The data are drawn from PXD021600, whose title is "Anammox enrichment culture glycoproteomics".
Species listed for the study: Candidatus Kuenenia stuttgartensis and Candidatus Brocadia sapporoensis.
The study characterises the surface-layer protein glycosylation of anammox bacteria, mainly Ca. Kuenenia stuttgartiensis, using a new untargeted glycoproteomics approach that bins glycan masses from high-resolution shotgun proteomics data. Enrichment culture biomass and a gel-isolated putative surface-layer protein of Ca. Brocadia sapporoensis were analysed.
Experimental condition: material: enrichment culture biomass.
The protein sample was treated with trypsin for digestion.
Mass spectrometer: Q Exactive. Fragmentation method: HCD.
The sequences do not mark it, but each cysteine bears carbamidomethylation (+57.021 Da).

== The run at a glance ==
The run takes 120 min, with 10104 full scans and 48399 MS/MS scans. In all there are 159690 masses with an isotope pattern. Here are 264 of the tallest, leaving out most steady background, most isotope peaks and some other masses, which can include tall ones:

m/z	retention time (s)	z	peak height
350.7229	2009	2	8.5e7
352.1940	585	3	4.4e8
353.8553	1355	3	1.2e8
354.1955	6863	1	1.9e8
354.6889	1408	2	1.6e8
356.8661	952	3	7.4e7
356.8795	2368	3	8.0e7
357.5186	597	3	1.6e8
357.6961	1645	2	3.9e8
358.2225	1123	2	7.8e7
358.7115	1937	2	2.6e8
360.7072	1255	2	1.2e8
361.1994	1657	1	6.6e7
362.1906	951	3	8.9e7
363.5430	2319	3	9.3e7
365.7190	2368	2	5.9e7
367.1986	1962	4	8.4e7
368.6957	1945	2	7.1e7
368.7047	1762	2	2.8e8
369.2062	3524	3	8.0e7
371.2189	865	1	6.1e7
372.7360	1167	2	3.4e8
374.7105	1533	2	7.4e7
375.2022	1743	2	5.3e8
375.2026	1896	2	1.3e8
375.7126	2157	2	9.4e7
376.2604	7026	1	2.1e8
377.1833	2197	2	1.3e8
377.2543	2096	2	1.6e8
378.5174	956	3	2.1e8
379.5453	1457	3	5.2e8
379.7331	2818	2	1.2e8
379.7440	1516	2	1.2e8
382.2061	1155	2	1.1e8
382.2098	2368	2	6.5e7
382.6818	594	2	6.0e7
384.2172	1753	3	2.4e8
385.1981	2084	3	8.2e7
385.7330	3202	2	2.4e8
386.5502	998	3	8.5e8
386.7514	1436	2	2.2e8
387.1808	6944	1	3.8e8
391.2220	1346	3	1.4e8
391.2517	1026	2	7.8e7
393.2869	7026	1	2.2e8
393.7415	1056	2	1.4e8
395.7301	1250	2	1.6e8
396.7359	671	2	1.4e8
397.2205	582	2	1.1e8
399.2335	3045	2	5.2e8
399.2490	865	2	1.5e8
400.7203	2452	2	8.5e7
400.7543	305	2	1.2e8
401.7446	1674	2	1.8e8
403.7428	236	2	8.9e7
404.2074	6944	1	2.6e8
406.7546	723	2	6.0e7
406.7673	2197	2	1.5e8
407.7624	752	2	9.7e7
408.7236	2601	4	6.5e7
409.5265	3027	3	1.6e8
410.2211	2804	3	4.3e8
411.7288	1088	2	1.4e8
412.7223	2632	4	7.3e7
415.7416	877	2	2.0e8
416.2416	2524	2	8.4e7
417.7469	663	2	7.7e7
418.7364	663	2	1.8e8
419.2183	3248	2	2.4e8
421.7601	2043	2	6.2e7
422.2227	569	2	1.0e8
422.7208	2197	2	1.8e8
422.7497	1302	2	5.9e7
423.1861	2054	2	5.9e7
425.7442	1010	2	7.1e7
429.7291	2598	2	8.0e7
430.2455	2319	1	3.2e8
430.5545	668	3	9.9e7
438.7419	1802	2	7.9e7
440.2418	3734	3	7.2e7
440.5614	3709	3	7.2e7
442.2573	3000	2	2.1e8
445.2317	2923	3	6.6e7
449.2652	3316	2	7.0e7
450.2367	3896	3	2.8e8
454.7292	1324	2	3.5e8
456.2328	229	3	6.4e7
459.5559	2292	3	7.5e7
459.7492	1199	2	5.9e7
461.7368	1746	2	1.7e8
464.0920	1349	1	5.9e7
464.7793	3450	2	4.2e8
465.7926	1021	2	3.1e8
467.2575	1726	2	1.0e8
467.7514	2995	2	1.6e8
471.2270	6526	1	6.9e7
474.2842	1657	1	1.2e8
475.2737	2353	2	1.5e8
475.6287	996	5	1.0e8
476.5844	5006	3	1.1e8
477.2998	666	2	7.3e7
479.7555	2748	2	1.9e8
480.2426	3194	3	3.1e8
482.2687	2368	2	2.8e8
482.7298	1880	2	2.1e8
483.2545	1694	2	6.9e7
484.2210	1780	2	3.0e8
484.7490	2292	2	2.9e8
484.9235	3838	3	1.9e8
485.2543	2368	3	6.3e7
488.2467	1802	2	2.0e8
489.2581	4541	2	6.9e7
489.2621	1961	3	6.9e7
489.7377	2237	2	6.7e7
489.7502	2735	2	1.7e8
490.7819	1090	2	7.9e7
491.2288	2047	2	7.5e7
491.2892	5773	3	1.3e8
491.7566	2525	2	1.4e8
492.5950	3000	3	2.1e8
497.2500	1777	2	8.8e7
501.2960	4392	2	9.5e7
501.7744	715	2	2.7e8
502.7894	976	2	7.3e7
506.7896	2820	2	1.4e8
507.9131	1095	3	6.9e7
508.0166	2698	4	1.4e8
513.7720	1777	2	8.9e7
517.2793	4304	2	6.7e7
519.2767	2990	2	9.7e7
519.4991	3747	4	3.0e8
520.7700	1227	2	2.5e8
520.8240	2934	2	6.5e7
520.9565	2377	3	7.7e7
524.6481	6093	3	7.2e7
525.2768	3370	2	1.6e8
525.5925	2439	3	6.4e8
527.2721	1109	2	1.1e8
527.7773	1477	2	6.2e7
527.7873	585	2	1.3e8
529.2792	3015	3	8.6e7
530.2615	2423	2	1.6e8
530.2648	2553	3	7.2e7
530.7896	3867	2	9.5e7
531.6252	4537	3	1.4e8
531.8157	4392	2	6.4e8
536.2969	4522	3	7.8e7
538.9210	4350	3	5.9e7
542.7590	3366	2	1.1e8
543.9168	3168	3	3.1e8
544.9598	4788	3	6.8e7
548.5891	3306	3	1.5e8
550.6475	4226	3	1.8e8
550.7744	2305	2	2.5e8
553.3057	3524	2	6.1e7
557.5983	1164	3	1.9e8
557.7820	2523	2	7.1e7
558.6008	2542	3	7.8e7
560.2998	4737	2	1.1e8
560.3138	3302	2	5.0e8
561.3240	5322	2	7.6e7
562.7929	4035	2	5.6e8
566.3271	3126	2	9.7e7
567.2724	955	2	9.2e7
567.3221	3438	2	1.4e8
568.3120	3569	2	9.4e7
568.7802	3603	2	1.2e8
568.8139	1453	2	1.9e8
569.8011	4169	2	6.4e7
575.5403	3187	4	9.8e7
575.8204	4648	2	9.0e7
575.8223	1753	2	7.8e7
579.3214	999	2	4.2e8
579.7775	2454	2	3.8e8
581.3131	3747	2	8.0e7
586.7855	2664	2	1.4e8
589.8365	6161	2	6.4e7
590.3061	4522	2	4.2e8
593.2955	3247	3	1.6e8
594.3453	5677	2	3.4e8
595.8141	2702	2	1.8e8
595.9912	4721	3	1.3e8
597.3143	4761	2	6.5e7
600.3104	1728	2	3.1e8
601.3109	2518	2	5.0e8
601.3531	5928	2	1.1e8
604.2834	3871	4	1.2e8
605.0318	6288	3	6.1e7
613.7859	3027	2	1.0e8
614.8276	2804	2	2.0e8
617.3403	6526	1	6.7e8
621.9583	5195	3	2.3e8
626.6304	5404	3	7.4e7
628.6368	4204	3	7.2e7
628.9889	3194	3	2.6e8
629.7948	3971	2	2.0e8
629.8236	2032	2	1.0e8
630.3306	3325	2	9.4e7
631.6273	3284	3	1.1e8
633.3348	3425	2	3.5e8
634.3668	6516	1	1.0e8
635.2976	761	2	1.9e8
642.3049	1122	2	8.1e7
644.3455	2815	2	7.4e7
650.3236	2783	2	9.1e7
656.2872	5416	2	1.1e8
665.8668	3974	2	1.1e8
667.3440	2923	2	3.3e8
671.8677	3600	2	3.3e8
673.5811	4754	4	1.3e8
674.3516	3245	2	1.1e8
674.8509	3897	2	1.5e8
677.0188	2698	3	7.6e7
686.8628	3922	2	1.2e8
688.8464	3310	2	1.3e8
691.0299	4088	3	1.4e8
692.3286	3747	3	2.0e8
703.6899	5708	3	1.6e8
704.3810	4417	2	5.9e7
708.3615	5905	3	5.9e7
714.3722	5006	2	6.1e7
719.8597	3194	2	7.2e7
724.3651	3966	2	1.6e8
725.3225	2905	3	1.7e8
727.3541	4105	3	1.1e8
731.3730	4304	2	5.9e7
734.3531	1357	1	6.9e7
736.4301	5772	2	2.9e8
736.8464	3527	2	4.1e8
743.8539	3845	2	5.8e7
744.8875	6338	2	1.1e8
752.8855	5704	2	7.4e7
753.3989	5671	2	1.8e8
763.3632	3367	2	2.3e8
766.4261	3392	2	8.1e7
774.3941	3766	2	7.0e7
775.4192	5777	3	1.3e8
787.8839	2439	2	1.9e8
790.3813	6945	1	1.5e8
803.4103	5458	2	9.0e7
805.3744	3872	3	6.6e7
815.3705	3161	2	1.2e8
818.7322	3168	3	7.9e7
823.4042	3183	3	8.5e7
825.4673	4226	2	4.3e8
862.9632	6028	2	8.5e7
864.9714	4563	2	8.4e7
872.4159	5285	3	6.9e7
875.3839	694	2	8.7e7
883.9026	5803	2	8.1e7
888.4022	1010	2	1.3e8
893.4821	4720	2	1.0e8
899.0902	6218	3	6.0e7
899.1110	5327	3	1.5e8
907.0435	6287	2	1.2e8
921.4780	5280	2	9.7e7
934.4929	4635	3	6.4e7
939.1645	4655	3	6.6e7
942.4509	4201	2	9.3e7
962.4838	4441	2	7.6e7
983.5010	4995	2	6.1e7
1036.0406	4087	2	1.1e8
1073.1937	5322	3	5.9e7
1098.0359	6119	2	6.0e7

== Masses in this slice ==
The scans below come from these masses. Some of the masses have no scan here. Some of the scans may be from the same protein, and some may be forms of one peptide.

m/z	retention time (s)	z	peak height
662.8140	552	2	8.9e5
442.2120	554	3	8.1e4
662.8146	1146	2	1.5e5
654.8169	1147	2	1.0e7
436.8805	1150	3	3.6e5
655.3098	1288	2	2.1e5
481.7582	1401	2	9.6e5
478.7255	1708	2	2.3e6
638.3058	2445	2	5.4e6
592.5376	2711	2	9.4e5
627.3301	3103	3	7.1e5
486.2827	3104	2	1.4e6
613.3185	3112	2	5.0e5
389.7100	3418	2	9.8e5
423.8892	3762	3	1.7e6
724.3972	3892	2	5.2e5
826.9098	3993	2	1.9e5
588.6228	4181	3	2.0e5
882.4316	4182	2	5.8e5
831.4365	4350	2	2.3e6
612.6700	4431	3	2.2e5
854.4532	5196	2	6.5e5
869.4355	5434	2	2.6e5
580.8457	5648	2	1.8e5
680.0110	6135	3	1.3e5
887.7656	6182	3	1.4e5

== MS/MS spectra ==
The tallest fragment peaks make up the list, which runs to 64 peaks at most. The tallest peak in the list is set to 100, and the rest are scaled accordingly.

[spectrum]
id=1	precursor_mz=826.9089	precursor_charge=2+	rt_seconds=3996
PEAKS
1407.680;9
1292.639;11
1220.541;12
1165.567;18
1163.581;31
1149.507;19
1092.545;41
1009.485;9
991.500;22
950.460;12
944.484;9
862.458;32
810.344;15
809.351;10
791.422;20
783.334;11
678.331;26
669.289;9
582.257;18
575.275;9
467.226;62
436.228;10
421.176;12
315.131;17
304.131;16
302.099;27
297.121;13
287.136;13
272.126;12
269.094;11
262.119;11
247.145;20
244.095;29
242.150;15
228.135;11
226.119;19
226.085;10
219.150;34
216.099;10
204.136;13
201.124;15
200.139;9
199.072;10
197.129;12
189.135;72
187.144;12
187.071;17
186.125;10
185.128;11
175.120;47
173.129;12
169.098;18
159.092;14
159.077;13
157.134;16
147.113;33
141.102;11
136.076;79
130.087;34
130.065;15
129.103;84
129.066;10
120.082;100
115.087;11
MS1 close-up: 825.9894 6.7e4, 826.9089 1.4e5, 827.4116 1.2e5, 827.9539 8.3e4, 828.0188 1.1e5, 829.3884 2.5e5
Proposed sequence: VFNEATEAINQGGFR, 99%
Peak annotations: 175.120: y1 | 436.228: y4 | 678.331: y6 | 791.422: y7 | 862.458: y8 | 991.500: y9 | 1092.545: y10 | 1163.581: y11 | 1292.639: y12 | 247.145: b2 | 219.150: a2 | 262.119: int(GGF) | 297.121: int(NEA-H2O) | 315.131: int(NEA) | 120.082: immonium F

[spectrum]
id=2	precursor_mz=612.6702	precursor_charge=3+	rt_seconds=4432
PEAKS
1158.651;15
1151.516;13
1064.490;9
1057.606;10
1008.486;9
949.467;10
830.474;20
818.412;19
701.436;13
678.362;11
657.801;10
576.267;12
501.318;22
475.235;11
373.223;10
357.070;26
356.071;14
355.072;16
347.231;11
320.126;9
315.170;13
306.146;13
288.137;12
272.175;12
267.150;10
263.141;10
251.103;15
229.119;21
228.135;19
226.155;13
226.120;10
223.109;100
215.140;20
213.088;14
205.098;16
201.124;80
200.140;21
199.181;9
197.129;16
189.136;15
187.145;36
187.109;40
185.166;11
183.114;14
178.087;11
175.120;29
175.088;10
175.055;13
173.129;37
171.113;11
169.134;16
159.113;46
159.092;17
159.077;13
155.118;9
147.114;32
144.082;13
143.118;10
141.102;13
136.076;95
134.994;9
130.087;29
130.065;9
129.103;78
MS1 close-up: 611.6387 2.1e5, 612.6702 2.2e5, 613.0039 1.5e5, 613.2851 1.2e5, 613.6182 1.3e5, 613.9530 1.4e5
Proposed sequence: SYSINLTNIESLPTRK, 90%
Peak annotations: 147.114: y1 | 501.318: y4 | 701.436: y6 | 830.474: y7 | 1057.606: y9 | 1158.651: y10 | 251.103: b2 | 129.103: y1-H2O | 130.087: y1-NH3 | 320.126: b3-H2O | 223.109: a2 | 315.170: int(SIN) | 136.076: immonium Y

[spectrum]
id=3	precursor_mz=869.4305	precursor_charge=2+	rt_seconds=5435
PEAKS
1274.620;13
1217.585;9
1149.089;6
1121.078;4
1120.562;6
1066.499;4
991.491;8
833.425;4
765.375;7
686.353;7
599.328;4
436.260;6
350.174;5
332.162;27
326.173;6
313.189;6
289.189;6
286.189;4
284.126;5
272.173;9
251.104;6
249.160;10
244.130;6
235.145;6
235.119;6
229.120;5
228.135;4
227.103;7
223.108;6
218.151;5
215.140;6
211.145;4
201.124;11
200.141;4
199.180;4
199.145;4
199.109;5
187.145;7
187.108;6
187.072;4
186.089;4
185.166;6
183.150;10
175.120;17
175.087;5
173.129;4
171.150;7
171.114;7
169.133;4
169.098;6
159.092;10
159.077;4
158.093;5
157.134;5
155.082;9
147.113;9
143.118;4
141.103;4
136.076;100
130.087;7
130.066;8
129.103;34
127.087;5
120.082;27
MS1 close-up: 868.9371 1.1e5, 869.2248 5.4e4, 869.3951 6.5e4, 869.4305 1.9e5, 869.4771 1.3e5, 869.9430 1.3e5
Proposed sequence: VSYLGPEGTFSYFAAK at M+1, 99%
Peak annotations: 147.113: y1 | 218.151: y2 | 289.189: y3 | 436.260: y4 | 599.328: y5 | 686.353: y6 | 833.425: y7 | 991.491: y9 | 1217.585: y11 | 1274.620: y12 | 187.108: b2 | 350.174: b3 | 129.103: y1-H2O | 130.087: y1-NH3 | 200.141: y2-H2O | 201.124: y2-NH3 | 169.098: b2-H2O | 332.162: b3-H2O | 127.087: int(GP-CO) | 143.118: int(LG-CO) | 155.082: int(GP) | 159.077: int(GT) | 171.114: int(LG) | 187.072: int(EG) | 199.109: int(PE-CO) | 223.108: int(SY-CO) | 227.103: int(PE) | 251.104: int(SY) | 284.126: int(GPE) | 120.082: immonium F | 136.076: immonium Y

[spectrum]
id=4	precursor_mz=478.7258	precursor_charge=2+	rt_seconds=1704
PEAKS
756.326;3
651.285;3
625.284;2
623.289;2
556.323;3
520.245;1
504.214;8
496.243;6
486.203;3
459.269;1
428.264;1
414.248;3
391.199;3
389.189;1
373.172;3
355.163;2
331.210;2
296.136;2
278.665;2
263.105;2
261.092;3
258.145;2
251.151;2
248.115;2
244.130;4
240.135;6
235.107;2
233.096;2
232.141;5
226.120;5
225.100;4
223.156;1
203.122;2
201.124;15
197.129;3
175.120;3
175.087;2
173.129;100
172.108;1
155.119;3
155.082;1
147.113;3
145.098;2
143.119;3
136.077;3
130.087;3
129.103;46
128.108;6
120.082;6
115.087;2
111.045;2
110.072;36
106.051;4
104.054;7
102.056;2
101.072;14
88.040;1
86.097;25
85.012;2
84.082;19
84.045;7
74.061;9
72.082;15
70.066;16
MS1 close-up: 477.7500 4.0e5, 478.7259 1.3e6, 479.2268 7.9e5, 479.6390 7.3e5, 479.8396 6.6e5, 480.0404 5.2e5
Proposed sequence: TVMEKDFS, 95%
Peak annotations: 106.051: y1 | 496.243: y4 | 625.284: y5 | 756.326: y6 | 201.124: b2 | 88.040: y1-H2O | 235.107: y2-H2O | 74.061: a1 | 173.129: a2 | 355.163: int(EKD-H2O) | 373.172: int(EKD) | 389.189: int(MEK) | 391.199: int(KDF) | 504.214: int(MEKD) | 520.245: int(EKDF) | 72.082: immonium V | 84.045: immonium E-H2O | 84.082: immonium K-NH3 | 102.056: immonium E | 104.054: immonium M | 120.082: immonium F

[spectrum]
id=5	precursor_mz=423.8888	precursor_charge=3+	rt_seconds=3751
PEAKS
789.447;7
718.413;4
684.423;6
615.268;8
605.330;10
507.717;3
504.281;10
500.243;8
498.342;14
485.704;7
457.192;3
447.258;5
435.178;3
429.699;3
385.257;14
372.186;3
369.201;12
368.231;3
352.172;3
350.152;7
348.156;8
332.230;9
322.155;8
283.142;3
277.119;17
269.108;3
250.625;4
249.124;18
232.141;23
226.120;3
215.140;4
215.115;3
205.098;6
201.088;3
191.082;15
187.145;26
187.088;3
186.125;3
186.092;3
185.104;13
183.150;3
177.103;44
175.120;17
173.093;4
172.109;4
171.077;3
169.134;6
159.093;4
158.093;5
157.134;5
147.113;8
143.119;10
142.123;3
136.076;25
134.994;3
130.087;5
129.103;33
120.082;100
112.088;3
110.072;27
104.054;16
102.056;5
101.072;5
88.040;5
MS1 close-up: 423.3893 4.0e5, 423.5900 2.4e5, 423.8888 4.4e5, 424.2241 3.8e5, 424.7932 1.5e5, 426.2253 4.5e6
Proposed sequence: no confident match

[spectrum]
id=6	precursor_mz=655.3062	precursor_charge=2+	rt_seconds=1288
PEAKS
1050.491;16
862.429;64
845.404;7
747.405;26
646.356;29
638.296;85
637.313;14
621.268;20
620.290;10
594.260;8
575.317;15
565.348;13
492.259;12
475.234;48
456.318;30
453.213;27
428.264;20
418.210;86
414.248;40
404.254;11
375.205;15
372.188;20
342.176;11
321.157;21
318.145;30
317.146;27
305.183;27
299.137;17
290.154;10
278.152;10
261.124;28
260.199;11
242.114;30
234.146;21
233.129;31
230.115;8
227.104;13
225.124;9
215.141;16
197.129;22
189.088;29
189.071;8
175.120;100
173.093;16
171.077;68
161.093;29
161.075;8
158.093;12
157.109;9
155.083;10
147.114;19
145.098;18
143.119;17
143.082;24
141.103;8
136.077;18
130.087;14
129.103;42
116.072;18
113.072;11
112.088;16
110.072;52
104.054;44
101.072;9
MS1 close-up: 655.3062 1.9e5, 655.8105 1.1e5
Proposed sequence: STAGMN(+0.98)TAGNVASK, 99%
Peak annotations: 147.114: y1 | 234.146: y2 | 305.183: y3 | 404.254: y4 | 575.317: y6 | 646.356: y7 | 747.405: y8 | 862.429: y9 | 1050.491: y11 | 189.088: b2 | 317.146: b4 | 129.103: y1-H2O | 130.087: y1-NH3 | 845.404: y9-NH3 | 171.077: b2-H2O | 242.114: b3-H2O | 299.137: b4-H2O | 161.093: a2 | 230.115: int(TAG) | 372.188: int(NVAS) | 104.054: immonium M

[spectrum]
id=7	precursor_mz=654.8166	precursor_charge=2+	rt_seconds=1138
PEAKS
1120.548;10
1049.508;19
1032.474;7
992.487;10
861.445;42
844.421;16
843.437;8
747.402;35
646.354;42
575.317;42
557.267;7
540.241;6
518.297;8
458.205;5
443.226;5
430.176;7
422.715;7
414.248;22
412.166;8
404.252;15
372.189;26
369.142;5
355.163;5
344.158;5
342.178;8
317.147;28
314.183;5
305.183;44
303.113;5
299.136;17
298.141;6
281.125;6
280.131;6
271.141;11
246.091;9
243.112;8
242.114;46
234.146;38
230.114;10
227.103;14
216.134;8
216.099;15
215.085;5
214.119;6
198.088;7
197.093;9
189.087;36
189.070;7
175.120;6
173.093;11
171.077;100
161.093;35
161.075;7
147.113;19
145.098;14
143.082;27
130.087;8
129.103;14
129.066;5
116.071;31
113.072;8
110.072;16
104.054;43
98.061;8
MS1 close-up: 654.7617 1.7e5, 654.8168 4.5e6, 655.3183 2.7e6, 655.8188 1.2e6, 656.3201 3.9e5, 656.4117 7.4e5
Relative to scan 6, this peptide measures about 0.98 Da lighter. Shared peaks include scan 6's b4, y1, y2, y3, y4, y6, y7 and y8. Shifted by that mass: scan 6's y9 to 861.445, y11 to 1049.508.
Proposed sequence: STAGMNTAGNVASK, 99%
Peak annotations: 147.113: y1 | 234.146: y2 | 305.183: y3 | 404.252: y4 | 518.297: y5 | 575.317: y6 | 646.354: y7 | 747.402: y8 | 861.445: y9 | 992.487: y10 | 1049.508: y11 | 1120.548: y12 | 189.087: b2 | 317.147: b4 | 129.103: y1-H2O | 130.087: y1-NH3 | 216.134: y2-H2O | 843.437: y9-H2O | 844.421: y9-NH3 | 422.715: y9-NH3 2+ | 1032.474: y11-NH3 | 171.077: b2-H2O | 242.114: b3-H2O | 299.136: b4-H2O | 430.176: b5-H2O | 161.093: a2 | 129.066: int(AG) | 145.098: int(TA-CO) | 161.075: int(GM-CO) | 173.093: int(TA) | 189.070: int(GM) | 198.088: int(NT-H2O) | 214.119: int(NV) | 216.099: int(NT) | 230.114: int(TAG) | 243.112: int(AGN) | 246.091: int(MN) | 271.141: int(GNV) | 303.113: int(GMN) | 342.178: int(AGNV) | 344.158: int(NTAG) | 372.189: int(NVAS) | 104.054: immonium M

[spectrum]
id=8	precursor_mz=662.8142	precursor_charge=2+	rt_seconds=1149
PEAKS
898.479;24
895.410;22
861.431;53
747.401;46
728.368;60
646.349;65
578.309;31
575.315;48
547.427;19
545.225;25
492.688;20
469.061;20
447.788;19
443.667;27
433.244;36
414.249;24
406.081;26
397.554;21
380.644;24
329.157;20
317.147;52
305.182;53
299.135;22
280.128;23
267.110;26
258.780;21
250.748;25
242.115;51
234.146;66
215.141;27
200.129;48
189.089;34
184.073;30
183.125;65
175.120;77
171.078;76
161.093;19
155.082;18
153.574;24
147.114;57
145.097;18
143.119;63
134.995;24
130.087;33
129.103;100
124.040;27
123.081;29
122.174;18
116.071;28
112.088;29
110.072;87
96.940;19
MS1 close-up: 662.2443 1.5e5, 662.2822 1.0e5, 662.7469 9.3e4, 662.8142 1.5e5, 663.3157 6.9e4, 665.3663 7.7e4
Relative to scan 7, this peptide measures about 16.00 Da heavier. Recurring here: that scan's b4, y1, y2, y3, y6, y7, y8 and y9.
Proposed sequence: STAGM(+15.99)NTAGNVASK, 99%
Peak annotations: 147.114: y1 | 234.146: y2 | 305.182: y3 | 575.315: y6 | 646.349: y7 | 747.401: y8 | 861.431: y9 | 189.089: b2 | 317.147: b4 | 129.103: y1-H2O | 130.087: y1-NH3 | 171.078: b2-H2O | 242.115: b3-H2O | 299.135: b4-H2O | 161.093: a2

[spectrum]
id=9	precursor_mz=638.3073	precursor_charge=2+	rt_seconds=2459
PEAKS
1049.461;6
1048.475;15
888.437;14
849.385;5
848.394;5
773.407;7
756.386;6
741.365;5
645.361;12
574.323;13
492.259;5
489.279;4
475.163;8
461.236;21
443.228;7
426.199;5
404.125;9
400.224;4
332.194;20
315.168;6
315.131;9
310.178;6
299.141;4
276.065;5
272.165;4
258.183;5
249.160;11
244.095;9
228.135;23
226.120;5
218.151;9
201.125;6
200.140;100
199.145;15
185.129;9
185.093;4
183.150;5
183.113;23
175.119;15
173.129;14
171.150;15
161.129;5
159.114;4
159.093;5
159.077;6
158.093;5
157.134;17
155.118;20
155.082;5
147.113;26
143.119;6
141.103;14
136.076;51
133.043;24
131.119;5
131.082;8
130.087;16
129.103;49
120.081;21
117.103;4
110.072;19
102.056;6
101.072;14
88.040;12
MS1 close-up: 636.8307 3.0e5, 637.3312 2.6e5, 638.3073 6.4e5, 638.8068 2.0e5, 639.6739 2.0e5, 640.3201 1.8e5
Proposed sequence: NLCDQAIENAK, 99%
Peak annotations: 147.113: y1 | 218.151: y2 | 332.194: y3 | 461.236: y4 | 574.323: y5 | 645.361: y6 | 773.407: y7 | 888.437: y8 | 1048.475: y9 | 228.135: b2 | 129.103: y1-H2O | 130.087: y1-NH3 | 201.125: y2-NH3 | 315.168: y3-NH3 | 443.228: y4-H2O | 756.386: y7-NH3 | 200.140: a2 | 315.131: int(DQA) | 404.125: int(CDQ) | 475.163: int(CDQA) | 88.040: immonium D | 101.072: immonium Q | 102.056: immonium E | 133.043: immonium C(cam)

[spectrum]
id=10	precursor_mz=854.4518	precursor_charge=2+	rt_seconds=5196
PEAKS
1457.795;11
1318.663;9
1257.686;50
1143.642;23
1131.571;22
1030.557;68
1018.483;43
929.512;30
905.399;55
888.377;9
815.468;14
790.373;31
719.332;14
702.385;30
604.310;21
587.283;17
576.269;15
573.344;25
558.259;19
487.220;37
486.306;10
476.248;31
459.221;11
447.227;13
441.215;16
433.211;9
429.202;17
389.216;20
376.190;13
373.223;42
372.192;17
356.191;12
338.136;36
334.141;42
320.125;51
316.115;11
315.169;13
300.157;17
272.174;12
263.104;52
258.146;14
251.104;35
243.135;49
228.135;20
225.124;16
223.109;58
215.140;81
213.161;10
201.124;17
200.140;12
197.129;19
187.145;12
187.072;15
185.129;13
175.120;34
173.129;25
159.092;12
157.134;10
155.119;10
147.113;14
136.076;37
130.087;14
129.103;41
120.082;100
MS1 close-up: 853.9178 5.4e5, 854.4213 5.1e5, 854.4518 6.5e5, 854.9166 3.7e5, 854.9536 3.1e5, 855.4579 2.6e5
Against scan 2, this peptide measures about 128.10 Da lighter. The peaks in common include scan 2's b2. Moved by the same mass: scan 2's y4 to 373.223 (y3 here), y6 to 573.344 (y5 here), y7 to 702.385 (y6 here), y9 to 929.512 (y8 here), y10 to 1030.557 (y9 here).
Proposed sequence: SYSINLTNIESLPTR, 99%
Peak annotations: 175.120: y1 | 373.223: y3 | 486.306: y4 | 573.344: y5 | 702.385: y6 | 815.468: y7 | 929.512: y8 | 1030.557: y9 | 1143.642: y10 | 1257.686: y11 | 1457.795: y13 | 251.104: b2 | 338.136: b3 | 356.191: y3-NH3 | 320.125: b3-H2O | 433.211: b4-H2O | 1318.663: b12-NH3 | 223.109: a2 | 315.169: int(SIN) | 136.076: immonium Y
Probably mixed in: ELFDALIDADQSNQK, 2+, precursor 853.92. Ions: 147.113: y1 | 243.135: b2 | 389.216: y3 | 476.248: y4 | 576.269: b5 | 604.310: y5 | 719.332: y6 | 790.373: y7 | 905.399: y8 | 1018.483: y9 | 1131.571: y10

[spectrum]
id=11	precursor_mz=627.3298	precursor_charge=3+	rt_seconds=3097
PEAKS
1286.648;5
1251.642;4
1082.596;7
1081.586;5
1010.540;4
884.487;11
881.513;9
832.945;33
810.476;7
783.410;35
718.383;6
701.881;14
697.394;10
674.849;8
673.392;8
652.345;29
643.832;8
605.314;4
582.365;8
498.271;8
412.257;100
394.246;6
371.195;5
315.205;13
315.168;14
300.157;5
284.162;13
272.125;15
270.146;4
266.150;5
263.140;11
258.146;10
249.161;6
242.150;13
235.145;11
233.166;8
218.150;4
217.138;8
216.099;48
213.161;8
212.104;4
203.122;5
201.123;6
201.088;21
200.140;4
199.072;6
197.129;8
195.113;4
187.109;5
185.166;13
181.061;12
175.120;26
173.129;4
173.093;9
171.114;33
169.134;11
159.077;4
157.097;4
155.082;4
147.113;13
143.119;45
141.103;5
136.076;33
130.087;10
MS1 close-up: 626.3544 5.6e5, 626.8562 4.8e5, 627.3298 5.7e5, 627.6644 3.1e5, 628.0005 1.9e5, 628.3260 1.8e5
Proposed sequence: SQVYVPNREQEVYLR, 90%
Peak annotations: 175.120: y1 | 652.345: y10 2+ | 701.881: y11 2+ | 783.410: y12 2+ | 832.945: y13 2+ | 216.099: b2 | 315.168: b3 | 1286.648: y10-NH3 | 643.832: y10-NH3 2+ | 199.072: b2-NH3 | 136.076: immonium Y
Probably mixed in: AVAEALDGLPPAK, 2+, precursor 626.35. Ions: 147.113: y1 | 171.114: b2 | 218.150: y2 | 242.150: b3 | 315.205: y3 | 371.195: b4 | 412.257: y4 | 582.365: y6 | 697.394: y7 | 810.476: y8 | 881.513: y9

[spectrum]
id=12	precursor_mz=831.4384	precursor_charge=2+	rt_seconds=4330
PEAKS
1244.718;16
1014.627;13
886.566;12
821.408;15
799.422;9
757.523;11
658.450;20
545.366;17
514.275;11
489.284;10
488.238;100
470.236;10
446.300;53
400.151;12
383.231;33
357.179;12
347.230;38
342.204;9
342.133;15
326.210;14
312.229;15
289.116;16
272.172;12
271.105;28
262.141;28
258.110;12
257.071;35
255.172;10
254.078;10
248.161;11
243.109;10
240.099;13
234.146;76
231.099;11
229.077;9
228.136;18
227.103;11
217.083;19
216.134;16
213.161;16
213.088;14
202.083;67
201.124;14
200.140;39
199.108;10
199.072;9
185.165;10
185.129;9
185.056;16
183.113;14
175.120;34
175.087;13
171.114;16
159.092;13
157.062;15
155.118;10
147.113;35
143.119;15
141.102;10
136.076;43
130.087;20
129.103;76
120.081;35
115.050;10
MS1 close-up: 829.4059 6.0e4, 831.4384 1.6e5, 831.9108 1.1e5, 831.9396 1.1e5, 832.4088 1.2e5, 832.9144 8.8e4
Proposed sequence: SNSETEQEVLVVISK, 99%
Peak annotations: 147.113: y1 | 234.146: y2 | 347.230: y3 | 446.300: y4 | 545.366: y5 | 658.450: y6 | 757.523: y7 | 886.566: y8 | 1014.627: y9 | 1244.718: y11 | 202.083: b2 | 289.116: b3 | 129.103: y1-H2O | 130.087: y1-NH3 | 216.134: y2-H2O | 185.056: b2-NH3 | 271.105: b3-H2O | 400.151: b4-H2O | 312.229: int(VLV) | 342.204: int(EVL) | 357.179: int(QEV)

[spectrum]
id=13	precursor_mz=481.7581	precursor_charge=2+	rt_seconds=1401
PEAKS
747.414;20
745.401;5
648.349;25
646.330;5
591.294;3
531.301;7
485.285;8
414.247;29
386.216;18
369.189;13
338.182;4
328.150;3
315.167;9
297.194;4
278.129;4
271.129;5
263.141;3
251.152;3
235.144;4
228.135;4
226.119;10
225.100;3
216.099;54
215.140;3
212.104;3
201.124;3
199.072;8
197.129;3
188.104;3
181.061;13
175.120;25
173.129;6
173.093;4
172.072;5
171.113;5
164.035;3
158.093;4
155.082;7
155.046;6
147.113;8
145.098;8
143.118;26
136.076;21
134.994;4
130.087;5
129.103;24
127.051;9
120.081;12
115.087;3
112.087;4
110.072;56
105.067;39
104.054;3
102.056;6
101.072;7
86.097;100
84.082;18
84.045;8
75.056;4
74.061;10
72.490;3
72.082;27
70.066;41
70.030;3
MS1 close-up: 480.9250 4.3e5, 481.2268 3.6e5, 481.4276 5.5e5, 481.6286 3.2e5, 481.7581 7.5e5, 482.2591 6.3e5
Relative to scan 11, the neutral mass is about 917.47 Da lighter. Recurring here: scan 11's b2, b3 and y1.
Proposed sequence: SQVYVPNR, 99%
Peak annotations: 175.120: y1 | 386.216: y3 | 485.285: y4 | 648.349: y5 | 747.414: y6 | 216.099: b2 | 315.167: b3 | 158.093: y1-NH3 | 369.189: y3-NH3 | 199.072: b2-NH3 | 188.104: a2 | 70.066: immonium P | 72.082: immonium V | 84.045: immonium Q-NH3 | 101.072: immonium Q | 112.087: immonium R-NH3 | 136.076: immonium Y

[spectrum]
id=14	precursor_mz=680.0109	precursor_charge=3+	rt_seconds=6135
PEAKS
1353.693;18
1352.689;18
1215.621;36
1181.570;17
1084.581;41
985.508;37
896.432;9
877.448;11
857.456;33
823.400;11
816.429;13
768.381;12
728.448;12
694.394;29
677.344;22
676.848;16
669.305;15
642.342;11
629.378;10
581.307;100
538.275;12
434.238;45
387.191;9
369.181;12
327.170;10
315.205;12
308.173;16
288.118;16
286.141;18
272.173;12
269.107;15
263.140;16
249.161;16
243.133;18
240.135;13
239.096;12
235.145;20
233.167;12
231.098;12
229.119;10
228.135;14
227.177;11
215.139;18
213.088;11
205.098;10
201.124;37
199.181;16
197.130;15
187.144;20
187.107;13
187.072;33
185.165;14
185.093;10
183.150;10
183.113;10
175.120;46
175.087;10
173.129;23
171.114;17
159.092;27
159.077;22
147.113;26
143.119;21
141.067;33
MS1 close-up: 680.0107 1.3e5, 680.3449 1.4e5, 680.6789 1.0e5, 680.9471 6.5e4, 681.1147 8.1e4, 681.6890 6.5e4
Proposed sequence: ADVTEGIHMVQYIFGTTR, 99%
Peak annotations: 175.120: y1 | 434.238: y4 | 581.307: y5 | 694.394: y6 | 857.456: y7 | 985.508: y8 | 1084.581: y9 | 1215.621: y10 | 1352.689: y11 | 676.848: y11 2+ | 187.072: b2 | 286.141: b3 | 387.191: b4 | 823.400: b8 | 1181.570: b11 | 369.181: b4-H2O | 159.077: a2 | 143.119: int(GI-CO) | 171.114: int(GI) | 173.129: int(VT-CO) | 183.113: int(VT-H2O) | 201.124: int(VT) | 205.098: int(FG) | 213.088: int(TE-H2O) | 228.135: int(VQ) | 231.098: int(TE) | 269.107: int(HM) | 308.173: int(GIH) | 677.344: y11 2+ 13C | 1353.693: y11 13C

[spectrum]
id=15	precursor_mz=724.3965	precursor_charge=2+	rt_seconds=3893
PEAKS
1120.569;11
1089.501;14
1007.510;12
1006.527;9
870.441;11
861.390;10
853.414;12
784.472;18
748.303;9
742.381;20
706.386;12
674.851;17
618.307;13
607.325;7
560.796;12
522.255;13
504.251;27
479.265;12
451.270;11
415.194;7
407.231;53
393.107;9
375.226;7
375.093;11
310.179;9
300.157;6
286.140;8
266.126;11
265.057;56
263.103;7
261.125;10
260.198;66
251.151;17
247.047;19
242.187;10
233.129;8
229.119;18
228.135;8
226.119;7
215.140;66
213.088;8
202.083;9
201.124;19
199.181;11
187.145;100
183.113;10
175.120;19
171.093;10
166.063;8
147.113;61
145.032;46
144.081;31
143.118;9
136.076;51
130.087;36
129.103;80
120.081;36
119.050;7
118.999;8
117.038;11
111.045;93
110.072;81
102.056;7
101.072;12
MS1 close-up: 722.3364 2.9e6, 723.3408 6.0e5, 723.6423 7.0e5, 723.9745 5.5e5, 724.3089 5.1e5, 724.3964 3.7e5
Proposed sequence: TLINSNVAIDPYK, 99%
Peak annotations: 147.113: y1 | 310.179: y2 | 407.231: y3 | 522.255: y4 | 706.386: y6 | 1006.527: y9 | 1120.569: y10 | 215.140: b2 | 129.103: y1-H2O | 130.087: y1-NH3 | 504.251: y4-H2O | 187.145: a2 | 300.157: int(AID) | 415.194: int(NSNV) | 136.076: immonium Y

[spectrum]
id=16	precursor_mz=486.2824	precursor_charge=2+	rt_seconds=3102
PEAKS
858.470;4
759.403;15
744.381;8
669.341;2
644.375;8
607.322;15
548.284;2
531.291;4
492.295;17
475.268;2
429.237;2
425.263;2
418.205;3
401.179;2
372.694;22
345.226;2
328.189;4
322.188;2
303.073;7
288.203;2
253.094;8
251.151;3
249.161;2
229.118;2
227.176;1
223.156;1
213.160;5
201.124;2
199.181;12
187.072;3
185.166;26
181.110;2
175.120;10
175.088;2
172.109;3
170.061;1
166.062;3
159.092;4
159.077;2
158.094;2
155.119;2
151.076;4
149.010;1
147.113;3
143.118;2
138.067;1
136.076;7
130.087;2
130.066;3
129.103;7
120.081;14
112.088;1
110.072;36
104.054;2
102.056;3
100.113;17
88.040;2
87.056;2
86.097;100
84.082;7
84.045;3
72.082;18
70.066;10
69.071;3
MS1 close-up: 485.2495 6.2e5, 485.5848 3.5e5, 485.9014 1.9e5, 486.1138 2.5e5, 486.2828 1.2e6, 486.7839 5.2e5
Proposed sequence: IVDLLNER, 99%
Peak annotations: 175.120: y1 | 418.205: y3 | 531.291: y4 | 644.375: y5 | 759.403: y6 | 858.470: y7 | 213.160: b2 | 328.189: b3 | 158.094: y1-NH3 | 401.179: y3-NH3 | 185.166: a2 | 199.181: int(LL-CO) | 201.124: int(DL-CO) | 227.176: int(LL) | 229.118: int(DL) | 72.082: immonium V | 84.045: immonium E-H2O | 86.097: immonium L/I | 87.056: immonium N | 88.040: immonium D | 102.056: immonium E | 112.088: immonium R-NH3

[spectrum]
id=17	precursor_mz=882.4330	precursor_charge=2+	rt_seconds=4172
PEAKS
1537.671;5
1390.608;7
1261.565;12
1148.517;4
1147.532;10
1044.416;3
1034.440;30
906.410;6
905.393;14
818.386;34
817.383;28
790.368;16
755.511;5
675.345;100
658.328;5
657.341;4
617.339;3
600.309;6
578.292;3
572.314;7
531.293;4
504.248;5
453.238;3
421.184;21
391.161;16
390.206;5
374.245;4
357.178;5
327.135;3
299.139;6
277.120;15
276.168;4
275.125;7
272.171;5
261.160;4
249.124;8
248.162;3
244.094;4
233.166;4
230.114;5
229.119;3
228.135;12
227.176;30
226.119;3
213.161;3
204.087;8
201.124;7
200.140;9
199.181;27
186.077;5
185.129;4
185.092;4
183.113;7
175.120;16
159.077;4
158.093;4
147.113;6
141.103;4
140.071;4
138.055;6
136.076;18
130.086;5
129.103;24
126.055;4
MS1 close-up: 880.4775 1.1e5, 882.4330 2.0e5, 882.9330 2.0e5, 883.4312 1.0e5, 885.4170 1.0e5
Proposed sequence: ILFENIEDDPSNTTR, 99%
Peak annotations: 175.120: y1 | 276.168: y2 | 578.292: y5 | 675.345: y6 | 790.368: y7 | 905.393: y8 | 1034.440: y9 | 1147.532: y10 | 1261.565: y11 | 1390.608: y12 | 1537.671: y13 | 227.176: b2 | 374.245: b3 | 617.339: b5 | 158.093: y1-NH3 | 657.341: y6-H2O | 658.328: y6-NH3 | 817.383: y14-NH3 2+ | 600.309: b5-NH3 | 199.181: a2 | 185.092: int(PS) | 200.140: int(NI-CO) | 228.135: int(NI) | 233.166: int(LF-CO) | 244.094: int(EN) | 249.124: int(FE-CO) | 261.160: int(LF) | 277.120: int(FE) | 299.139: int(PSN) | 357.178: int(ENI) | 390.206: int(LFE) | 391.161: int(FEN) | 504.248: int(LFEN)

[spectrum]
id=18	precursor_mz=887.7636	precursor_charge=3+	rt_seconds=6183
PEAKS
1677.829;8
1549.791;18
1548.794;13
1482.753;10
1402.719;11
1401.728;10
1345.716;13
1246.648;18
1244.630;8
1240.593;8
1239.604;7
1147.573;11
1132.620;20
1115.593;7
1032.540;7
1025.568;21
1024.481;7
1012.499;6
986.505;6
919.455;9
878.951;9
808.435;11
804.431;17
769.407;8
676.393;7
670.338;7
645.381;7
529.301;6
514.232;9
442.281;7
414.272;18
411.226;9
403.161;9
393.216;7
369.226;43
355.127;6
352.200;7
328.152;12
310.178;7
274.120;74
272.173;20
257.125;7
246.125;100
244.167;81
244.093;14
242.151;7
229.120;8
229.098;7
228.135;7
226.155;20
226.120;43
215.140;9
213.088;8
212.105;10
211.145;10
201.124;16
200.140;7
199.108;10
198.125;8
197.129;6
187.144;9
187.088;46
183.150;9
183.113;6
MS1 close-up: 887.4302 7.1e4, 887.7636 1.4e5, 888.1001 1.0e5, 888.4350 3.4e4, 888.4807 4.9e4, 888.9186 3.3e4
Proposed sequence: SWEDQGAQYLHVVDLDGAFDGLPK at M+1, 95%
Peak annotations: 244.167: y2 | 414.272: y4 | 529.301: y5 | 804.431: y8 | 919.455: y9 | 1032.540: y10 | 1147.573: y11 | 1246.648: y12 | 1345.716: y13 | 1482.753: y14 | 274.120: b2 | 403.161: b3 | 226.155: y2-H2O | 246.125: a2 | 244.093: int(DGA) | 257.125: int(QGA)

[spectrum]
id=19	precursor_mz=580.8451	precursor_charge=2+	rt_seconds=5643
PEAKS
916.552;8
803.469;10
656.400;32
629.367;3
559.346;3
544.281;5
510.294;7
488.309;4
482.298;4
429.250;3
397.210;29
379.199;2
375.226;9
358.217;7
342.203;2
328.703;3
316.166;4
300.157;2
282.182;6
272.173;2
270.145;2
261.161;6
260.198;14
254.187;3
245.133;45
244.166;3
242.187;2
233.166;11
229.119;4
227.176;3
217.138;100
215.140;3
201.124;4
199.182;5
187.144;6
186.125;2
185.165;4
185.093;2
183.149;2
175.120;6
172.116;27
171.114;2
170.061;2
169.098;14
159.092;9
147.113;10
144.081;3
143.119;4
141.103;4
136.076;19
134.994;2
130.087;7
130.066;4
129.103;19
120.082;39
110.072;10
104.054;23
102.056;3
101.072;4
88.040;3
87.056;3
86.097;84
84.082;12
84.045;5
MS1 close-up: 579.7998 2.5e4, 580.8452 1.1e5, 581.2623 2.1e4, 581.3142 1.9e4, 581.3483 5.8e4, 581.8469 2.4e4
Proposed sequence: MIIFPAIDLK, 99%
Peak annotations: 147.113: y1 | 260.198: y2 | 375.226: y3 | 488.309: y4 | 559.346: y5 | 656.400: y6 | 328.703: y6 2+ | 803.469: y7 | 916.552: y8 | 245.133: b2 | 358.217: b3 | 129.103: y1-H2O | 130.087: y1-NH3 | 242.187: y2-H2O | 217.138: a2 | 141.103: int(PA-CO) | 169.098: int(PA) | 199.182: int(II-CO) | 201.124: int(ID-CO) | 227.176: int(II) | 229.119: int(ID) | 233.166: int(IF-CO) | 261.161: int(IF) | 282.182: int(PAI) | 300.157: int(AID) | 316.166: int(FPA) | 342.203: int(IDL) | 397.210: int(PAID) | 429.250: int(IFPA) | 510.294: int(PAIDL) | 84.082: immonium K-NH3 | 86.097: immonium L/I | 88.040: immonium D | 104.054: immonium M | 120.082: immonium F

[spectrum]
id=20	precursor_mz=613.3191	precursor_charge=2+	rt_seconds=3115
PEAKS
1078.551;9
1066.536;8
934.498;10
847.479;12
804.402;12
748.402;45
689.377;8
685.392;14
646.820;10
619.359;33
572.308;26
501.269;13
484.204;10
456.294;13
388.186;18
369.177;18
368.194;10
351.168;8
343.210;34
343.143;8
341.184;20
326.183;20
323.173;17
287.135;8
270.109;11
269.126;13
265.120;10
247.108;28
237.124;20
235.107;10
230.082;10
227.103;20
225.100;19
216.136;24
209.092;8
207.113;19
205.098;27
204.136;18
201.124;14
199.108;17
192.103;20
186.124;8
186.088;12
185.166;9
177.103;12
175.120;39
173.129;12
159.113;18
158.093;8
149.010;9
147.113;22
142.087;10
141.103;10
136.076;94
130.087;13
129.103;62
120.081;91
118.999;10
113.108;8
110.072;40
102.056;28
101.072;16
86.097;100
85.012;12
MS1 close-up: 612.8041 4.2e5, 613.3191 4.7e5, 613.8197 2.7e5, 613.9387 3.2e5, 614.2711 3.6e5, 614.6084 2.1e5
Proposed sequence: FGSSVEYIPAR, 99%
Peak annotations: 175.120: y1 | 343.210: y3 | 456.294: y4 | 619.359: y5 | 748.402: y6 | 934.498: y8 | 1078.551: y10 | 205.098: b2 | 158.093: y1-NH3 | 326.183: y3-NH3 | 177.103: a2 | 86.097: immonium L/I | 102.056: immonium E | 120.081: immonium F | 136.076: immonium Y

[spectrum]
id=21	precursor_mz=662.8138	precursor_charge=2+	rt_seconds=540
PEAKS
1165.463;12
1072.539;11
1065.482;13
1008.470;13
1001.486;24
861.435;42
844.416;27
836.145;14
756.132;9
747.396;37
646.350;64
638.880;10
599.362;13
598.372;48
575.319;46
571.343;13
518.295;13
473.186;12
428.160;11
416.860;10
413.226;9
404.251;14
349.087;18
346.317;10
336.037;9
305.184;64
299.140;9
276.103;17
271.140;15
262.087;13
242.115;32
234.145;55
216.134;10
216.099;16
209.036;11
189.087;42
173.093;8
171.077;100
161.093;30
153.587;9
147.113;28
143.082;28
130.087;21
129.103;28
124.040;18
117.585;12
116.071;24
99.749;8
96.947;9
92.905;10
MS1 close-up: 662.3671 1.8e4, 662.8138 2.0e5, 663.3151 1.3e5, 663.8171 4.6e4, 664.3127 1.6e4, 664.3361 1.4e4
Same precursor as scan 8, but 10 min earlier. The peaks in common include scan 8's b2, y1, y2, y3, y6, y7, y8 and y9.
Proposed sequence: STAGM(+15.99)NTAGNVASK, 99%
Peak annotations: 147.113: y1 | 234.145: y2 | 305.184: y3 | 404.251: y4 | 518.295: y5 | 575.319: y6 | 646.350: y7 | 747.396: y8 | 861.435: y9 | 1008.470: y10 | 1065.482: y11 | 189.087: b2 | 129.103: y1-H2O | 130.087: y1-NH3 | 216.134: y2-H2O | 844.416: y9-NH3 | 1072.539: y12-CH4SO | 171.077: b2-H2O | 242.115: b3-H2O | 299.140: b4-H2O | 161.093: a2 | 173.093: int(TA) | 216.099: int(NT) | 262.087: int(M(+15.99)N) | 271.140: int(GNV) | 276.103: int(AGM(+15.99))

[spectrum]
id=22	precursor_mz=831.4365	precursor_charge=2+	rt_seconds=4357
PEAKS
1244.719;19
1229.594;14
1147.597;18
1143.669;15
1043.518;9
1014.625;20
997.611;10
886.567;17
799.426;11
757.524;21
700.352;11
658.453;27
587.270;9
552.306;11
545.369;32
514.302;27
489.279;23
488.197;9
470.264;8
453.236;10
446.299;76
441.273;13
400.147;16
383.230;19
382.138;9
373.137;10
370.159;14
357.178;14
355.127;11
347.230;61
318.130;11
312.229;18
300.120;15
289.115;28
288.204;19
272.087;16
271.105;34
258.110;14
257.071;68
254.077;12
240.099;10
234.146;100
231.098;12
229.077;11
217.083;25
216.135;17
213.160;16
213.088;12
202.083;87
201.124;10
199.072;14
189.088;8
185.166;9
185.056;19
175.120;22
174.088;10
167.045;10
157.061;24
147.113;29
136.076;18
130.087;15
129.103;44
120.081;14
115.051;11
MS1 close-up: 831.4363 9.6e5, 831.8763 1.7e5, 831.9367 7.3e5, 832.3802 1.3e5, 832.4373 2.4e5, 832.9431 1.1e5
The same precursor as scan 12 and at about the same time. Recurring here: that scan's y3, y4, y5, y6, y7, y8, y9 and y11.
Proposed sequence: SNSETEQEVLVVISK, 99%
Peak annotations: 147.113: y1 | 234.146: y2 | 347.230: y3 | 446.299: y4 | 545.369: y5 | 658.453: y6 | 757.524: y7 | 886.567: y8 | 1014.625: y9 | 1143.669: y10 | 1244.719: y11 | 202.083: b2 | 289.115: b3 | 129.103: y1-H2O | 130.087: y1-NH3 | 216.135: y2-H2O | 185.056: b2-NH3 | 271.105: b3-H2O | 272.087: b3-NH3 | 400.147: b4-H2O | 174.088: a2 | 185.166: int(VL-CO) | 189.088: int(SE-CO) | 199.072: int(SE-H2O) | 201.124: int(IS) | 213.088: int(ET-H2O) | 213.160: int(VL) | 217.083: int(SE) | 231.098: int(ET) | 240.099: int(EQ-H2O) | 258.110: int(EQ) | 300.120: int(SET-H2O) | 312.229: int(VLV) | 318.130: int(SET) | 357.178: int(QEV) | 441.273: int(EVLV) | 470.264: int(QEVL) | 488.197: int(ETEQ)

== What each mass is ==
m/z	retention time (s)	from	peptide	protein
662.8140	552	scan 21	STAGM(+15.99)NTAGNVASK	Transcription factor CBF/NF-Y/archaeal histone domain-containing protein (Q1Q6V0)
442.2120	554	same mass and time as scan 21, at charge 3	STAGM(+15.99)NTAGNVASK	Transcription factor CBF/NF-Y/archaeal histone domain-containing protein (Q1Q6V0)
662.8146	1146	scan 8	STAGM(+15.99)NTAGNVASK	Transcription factor CBF/NF-Y/archaeal histone domain-containing protein (Q1Q6V0)
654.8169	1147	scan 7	STAGMNTAGNVASK	Transcription factor CBF/NF-Y/archaeal histone domain-containing protein (Q1Q6V0)
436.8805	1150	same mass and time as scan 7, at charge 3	STAGMNTAGNVASK	Transcription factor CBF/NF-Y/archaeal histone domain-containing protein (Q1Q6V0)
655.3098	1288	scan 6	STAGMN(+0.98)TAGNVASK	Transcription factor CBF/NF-Y/archaeal histone domain-containing protein (Q1Q6V0)
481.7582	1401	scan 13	SQVYVPNR	pheA
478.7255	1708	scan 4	TVMEKDFS	Transcription factor CBF/NF-Y/archaeal histone domain-containing protein (Q1Q6V0)
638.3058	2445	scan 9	NLCDQAIENAK	Transcription factor CBF/NF-Y/archaeal histone domain-containing protein (Q1Q6V0)
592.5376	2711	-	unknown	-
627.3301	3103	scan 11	SQVYVPNREQEVYLR	pheA
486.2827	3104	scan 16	IVDLLNER	pheA
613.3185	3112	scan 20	FGSSVEYIPAR	pheA
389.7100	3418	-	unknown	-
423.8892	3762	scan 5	unknown	-
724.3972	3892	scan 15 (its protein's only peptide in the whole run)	TLINSNVAIDPYK	nusG (rests on one peptide)
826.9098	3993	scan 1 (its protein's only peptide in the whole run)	VFNEATEAINQGGFR	Vitamin B12-dependent ribonucleotide reductase (A0A6G7GUE9) (rests on one peptide)
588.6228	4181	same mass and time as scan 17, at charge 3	ILFENIEDDPSNTTR	pheA
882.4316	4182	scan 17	ILFENIEDDPSNTTR	pheA
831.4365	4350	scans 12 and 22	SNSETEQEVLVVISK	Transcription factor CBF/NF-Y/archaeal histone domain-containing protein (Q1Q6V0)
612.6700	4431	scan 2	SYSINLTNIESLPTRK	pheA
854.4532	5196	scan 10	SYSINLTNIESLPTR	pheA
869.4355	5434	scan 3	VSYLGPEGTFSYFAAK at M+1	pheA
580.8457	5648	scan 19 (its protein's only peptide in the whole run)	MIIFPAIDLK	hisA (rests on one peptide)
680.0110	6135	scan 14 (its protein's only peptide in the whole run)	ADVTEGIHMVQYIFGTTR	aldH (rests on one peptide)
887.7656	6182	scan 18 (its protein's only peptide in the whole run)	SWEDQGAQYLHVVDLDGAFDGLPK at M+1	hisA (rests on one peptide)

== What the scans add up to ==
- Scans 2, 3, 10, 11, 13, 16, 17 and 20: 8 peptides of Bifunctional chorismate mutase/prephenate dehydratase (pheA, Q1Q4R8, Kuenenia stuttgartiensis). These scans cover residues 17-24, 40-54, 88-103, 106-116, 247-261 and 300-315 of its 359 residues.
- Scans 4, 6, 7, 8, 9, 12, 21 and 22: 4 peptides of Transcription factor CBF/NF-Y/archaeal histone domain-containing protein (kuste2545, Q1Q6V0, Kuenenia stuttgartiensis). These scans cover residues 19-33, 40-53, 60-70 and 76-83 of its 83 residues.
- Scans 18 and 19: 2 peptides of 1-(5-phosphoribosyl)-5-[(5-phosphoribosylamino)methylideneamino] imidazole-4-carboxamide isomerase (hisA, Q1PWX6, Kuenenia stuttgartiensis). These scans cover residues 1-10 and 38-61 of its 243 residues.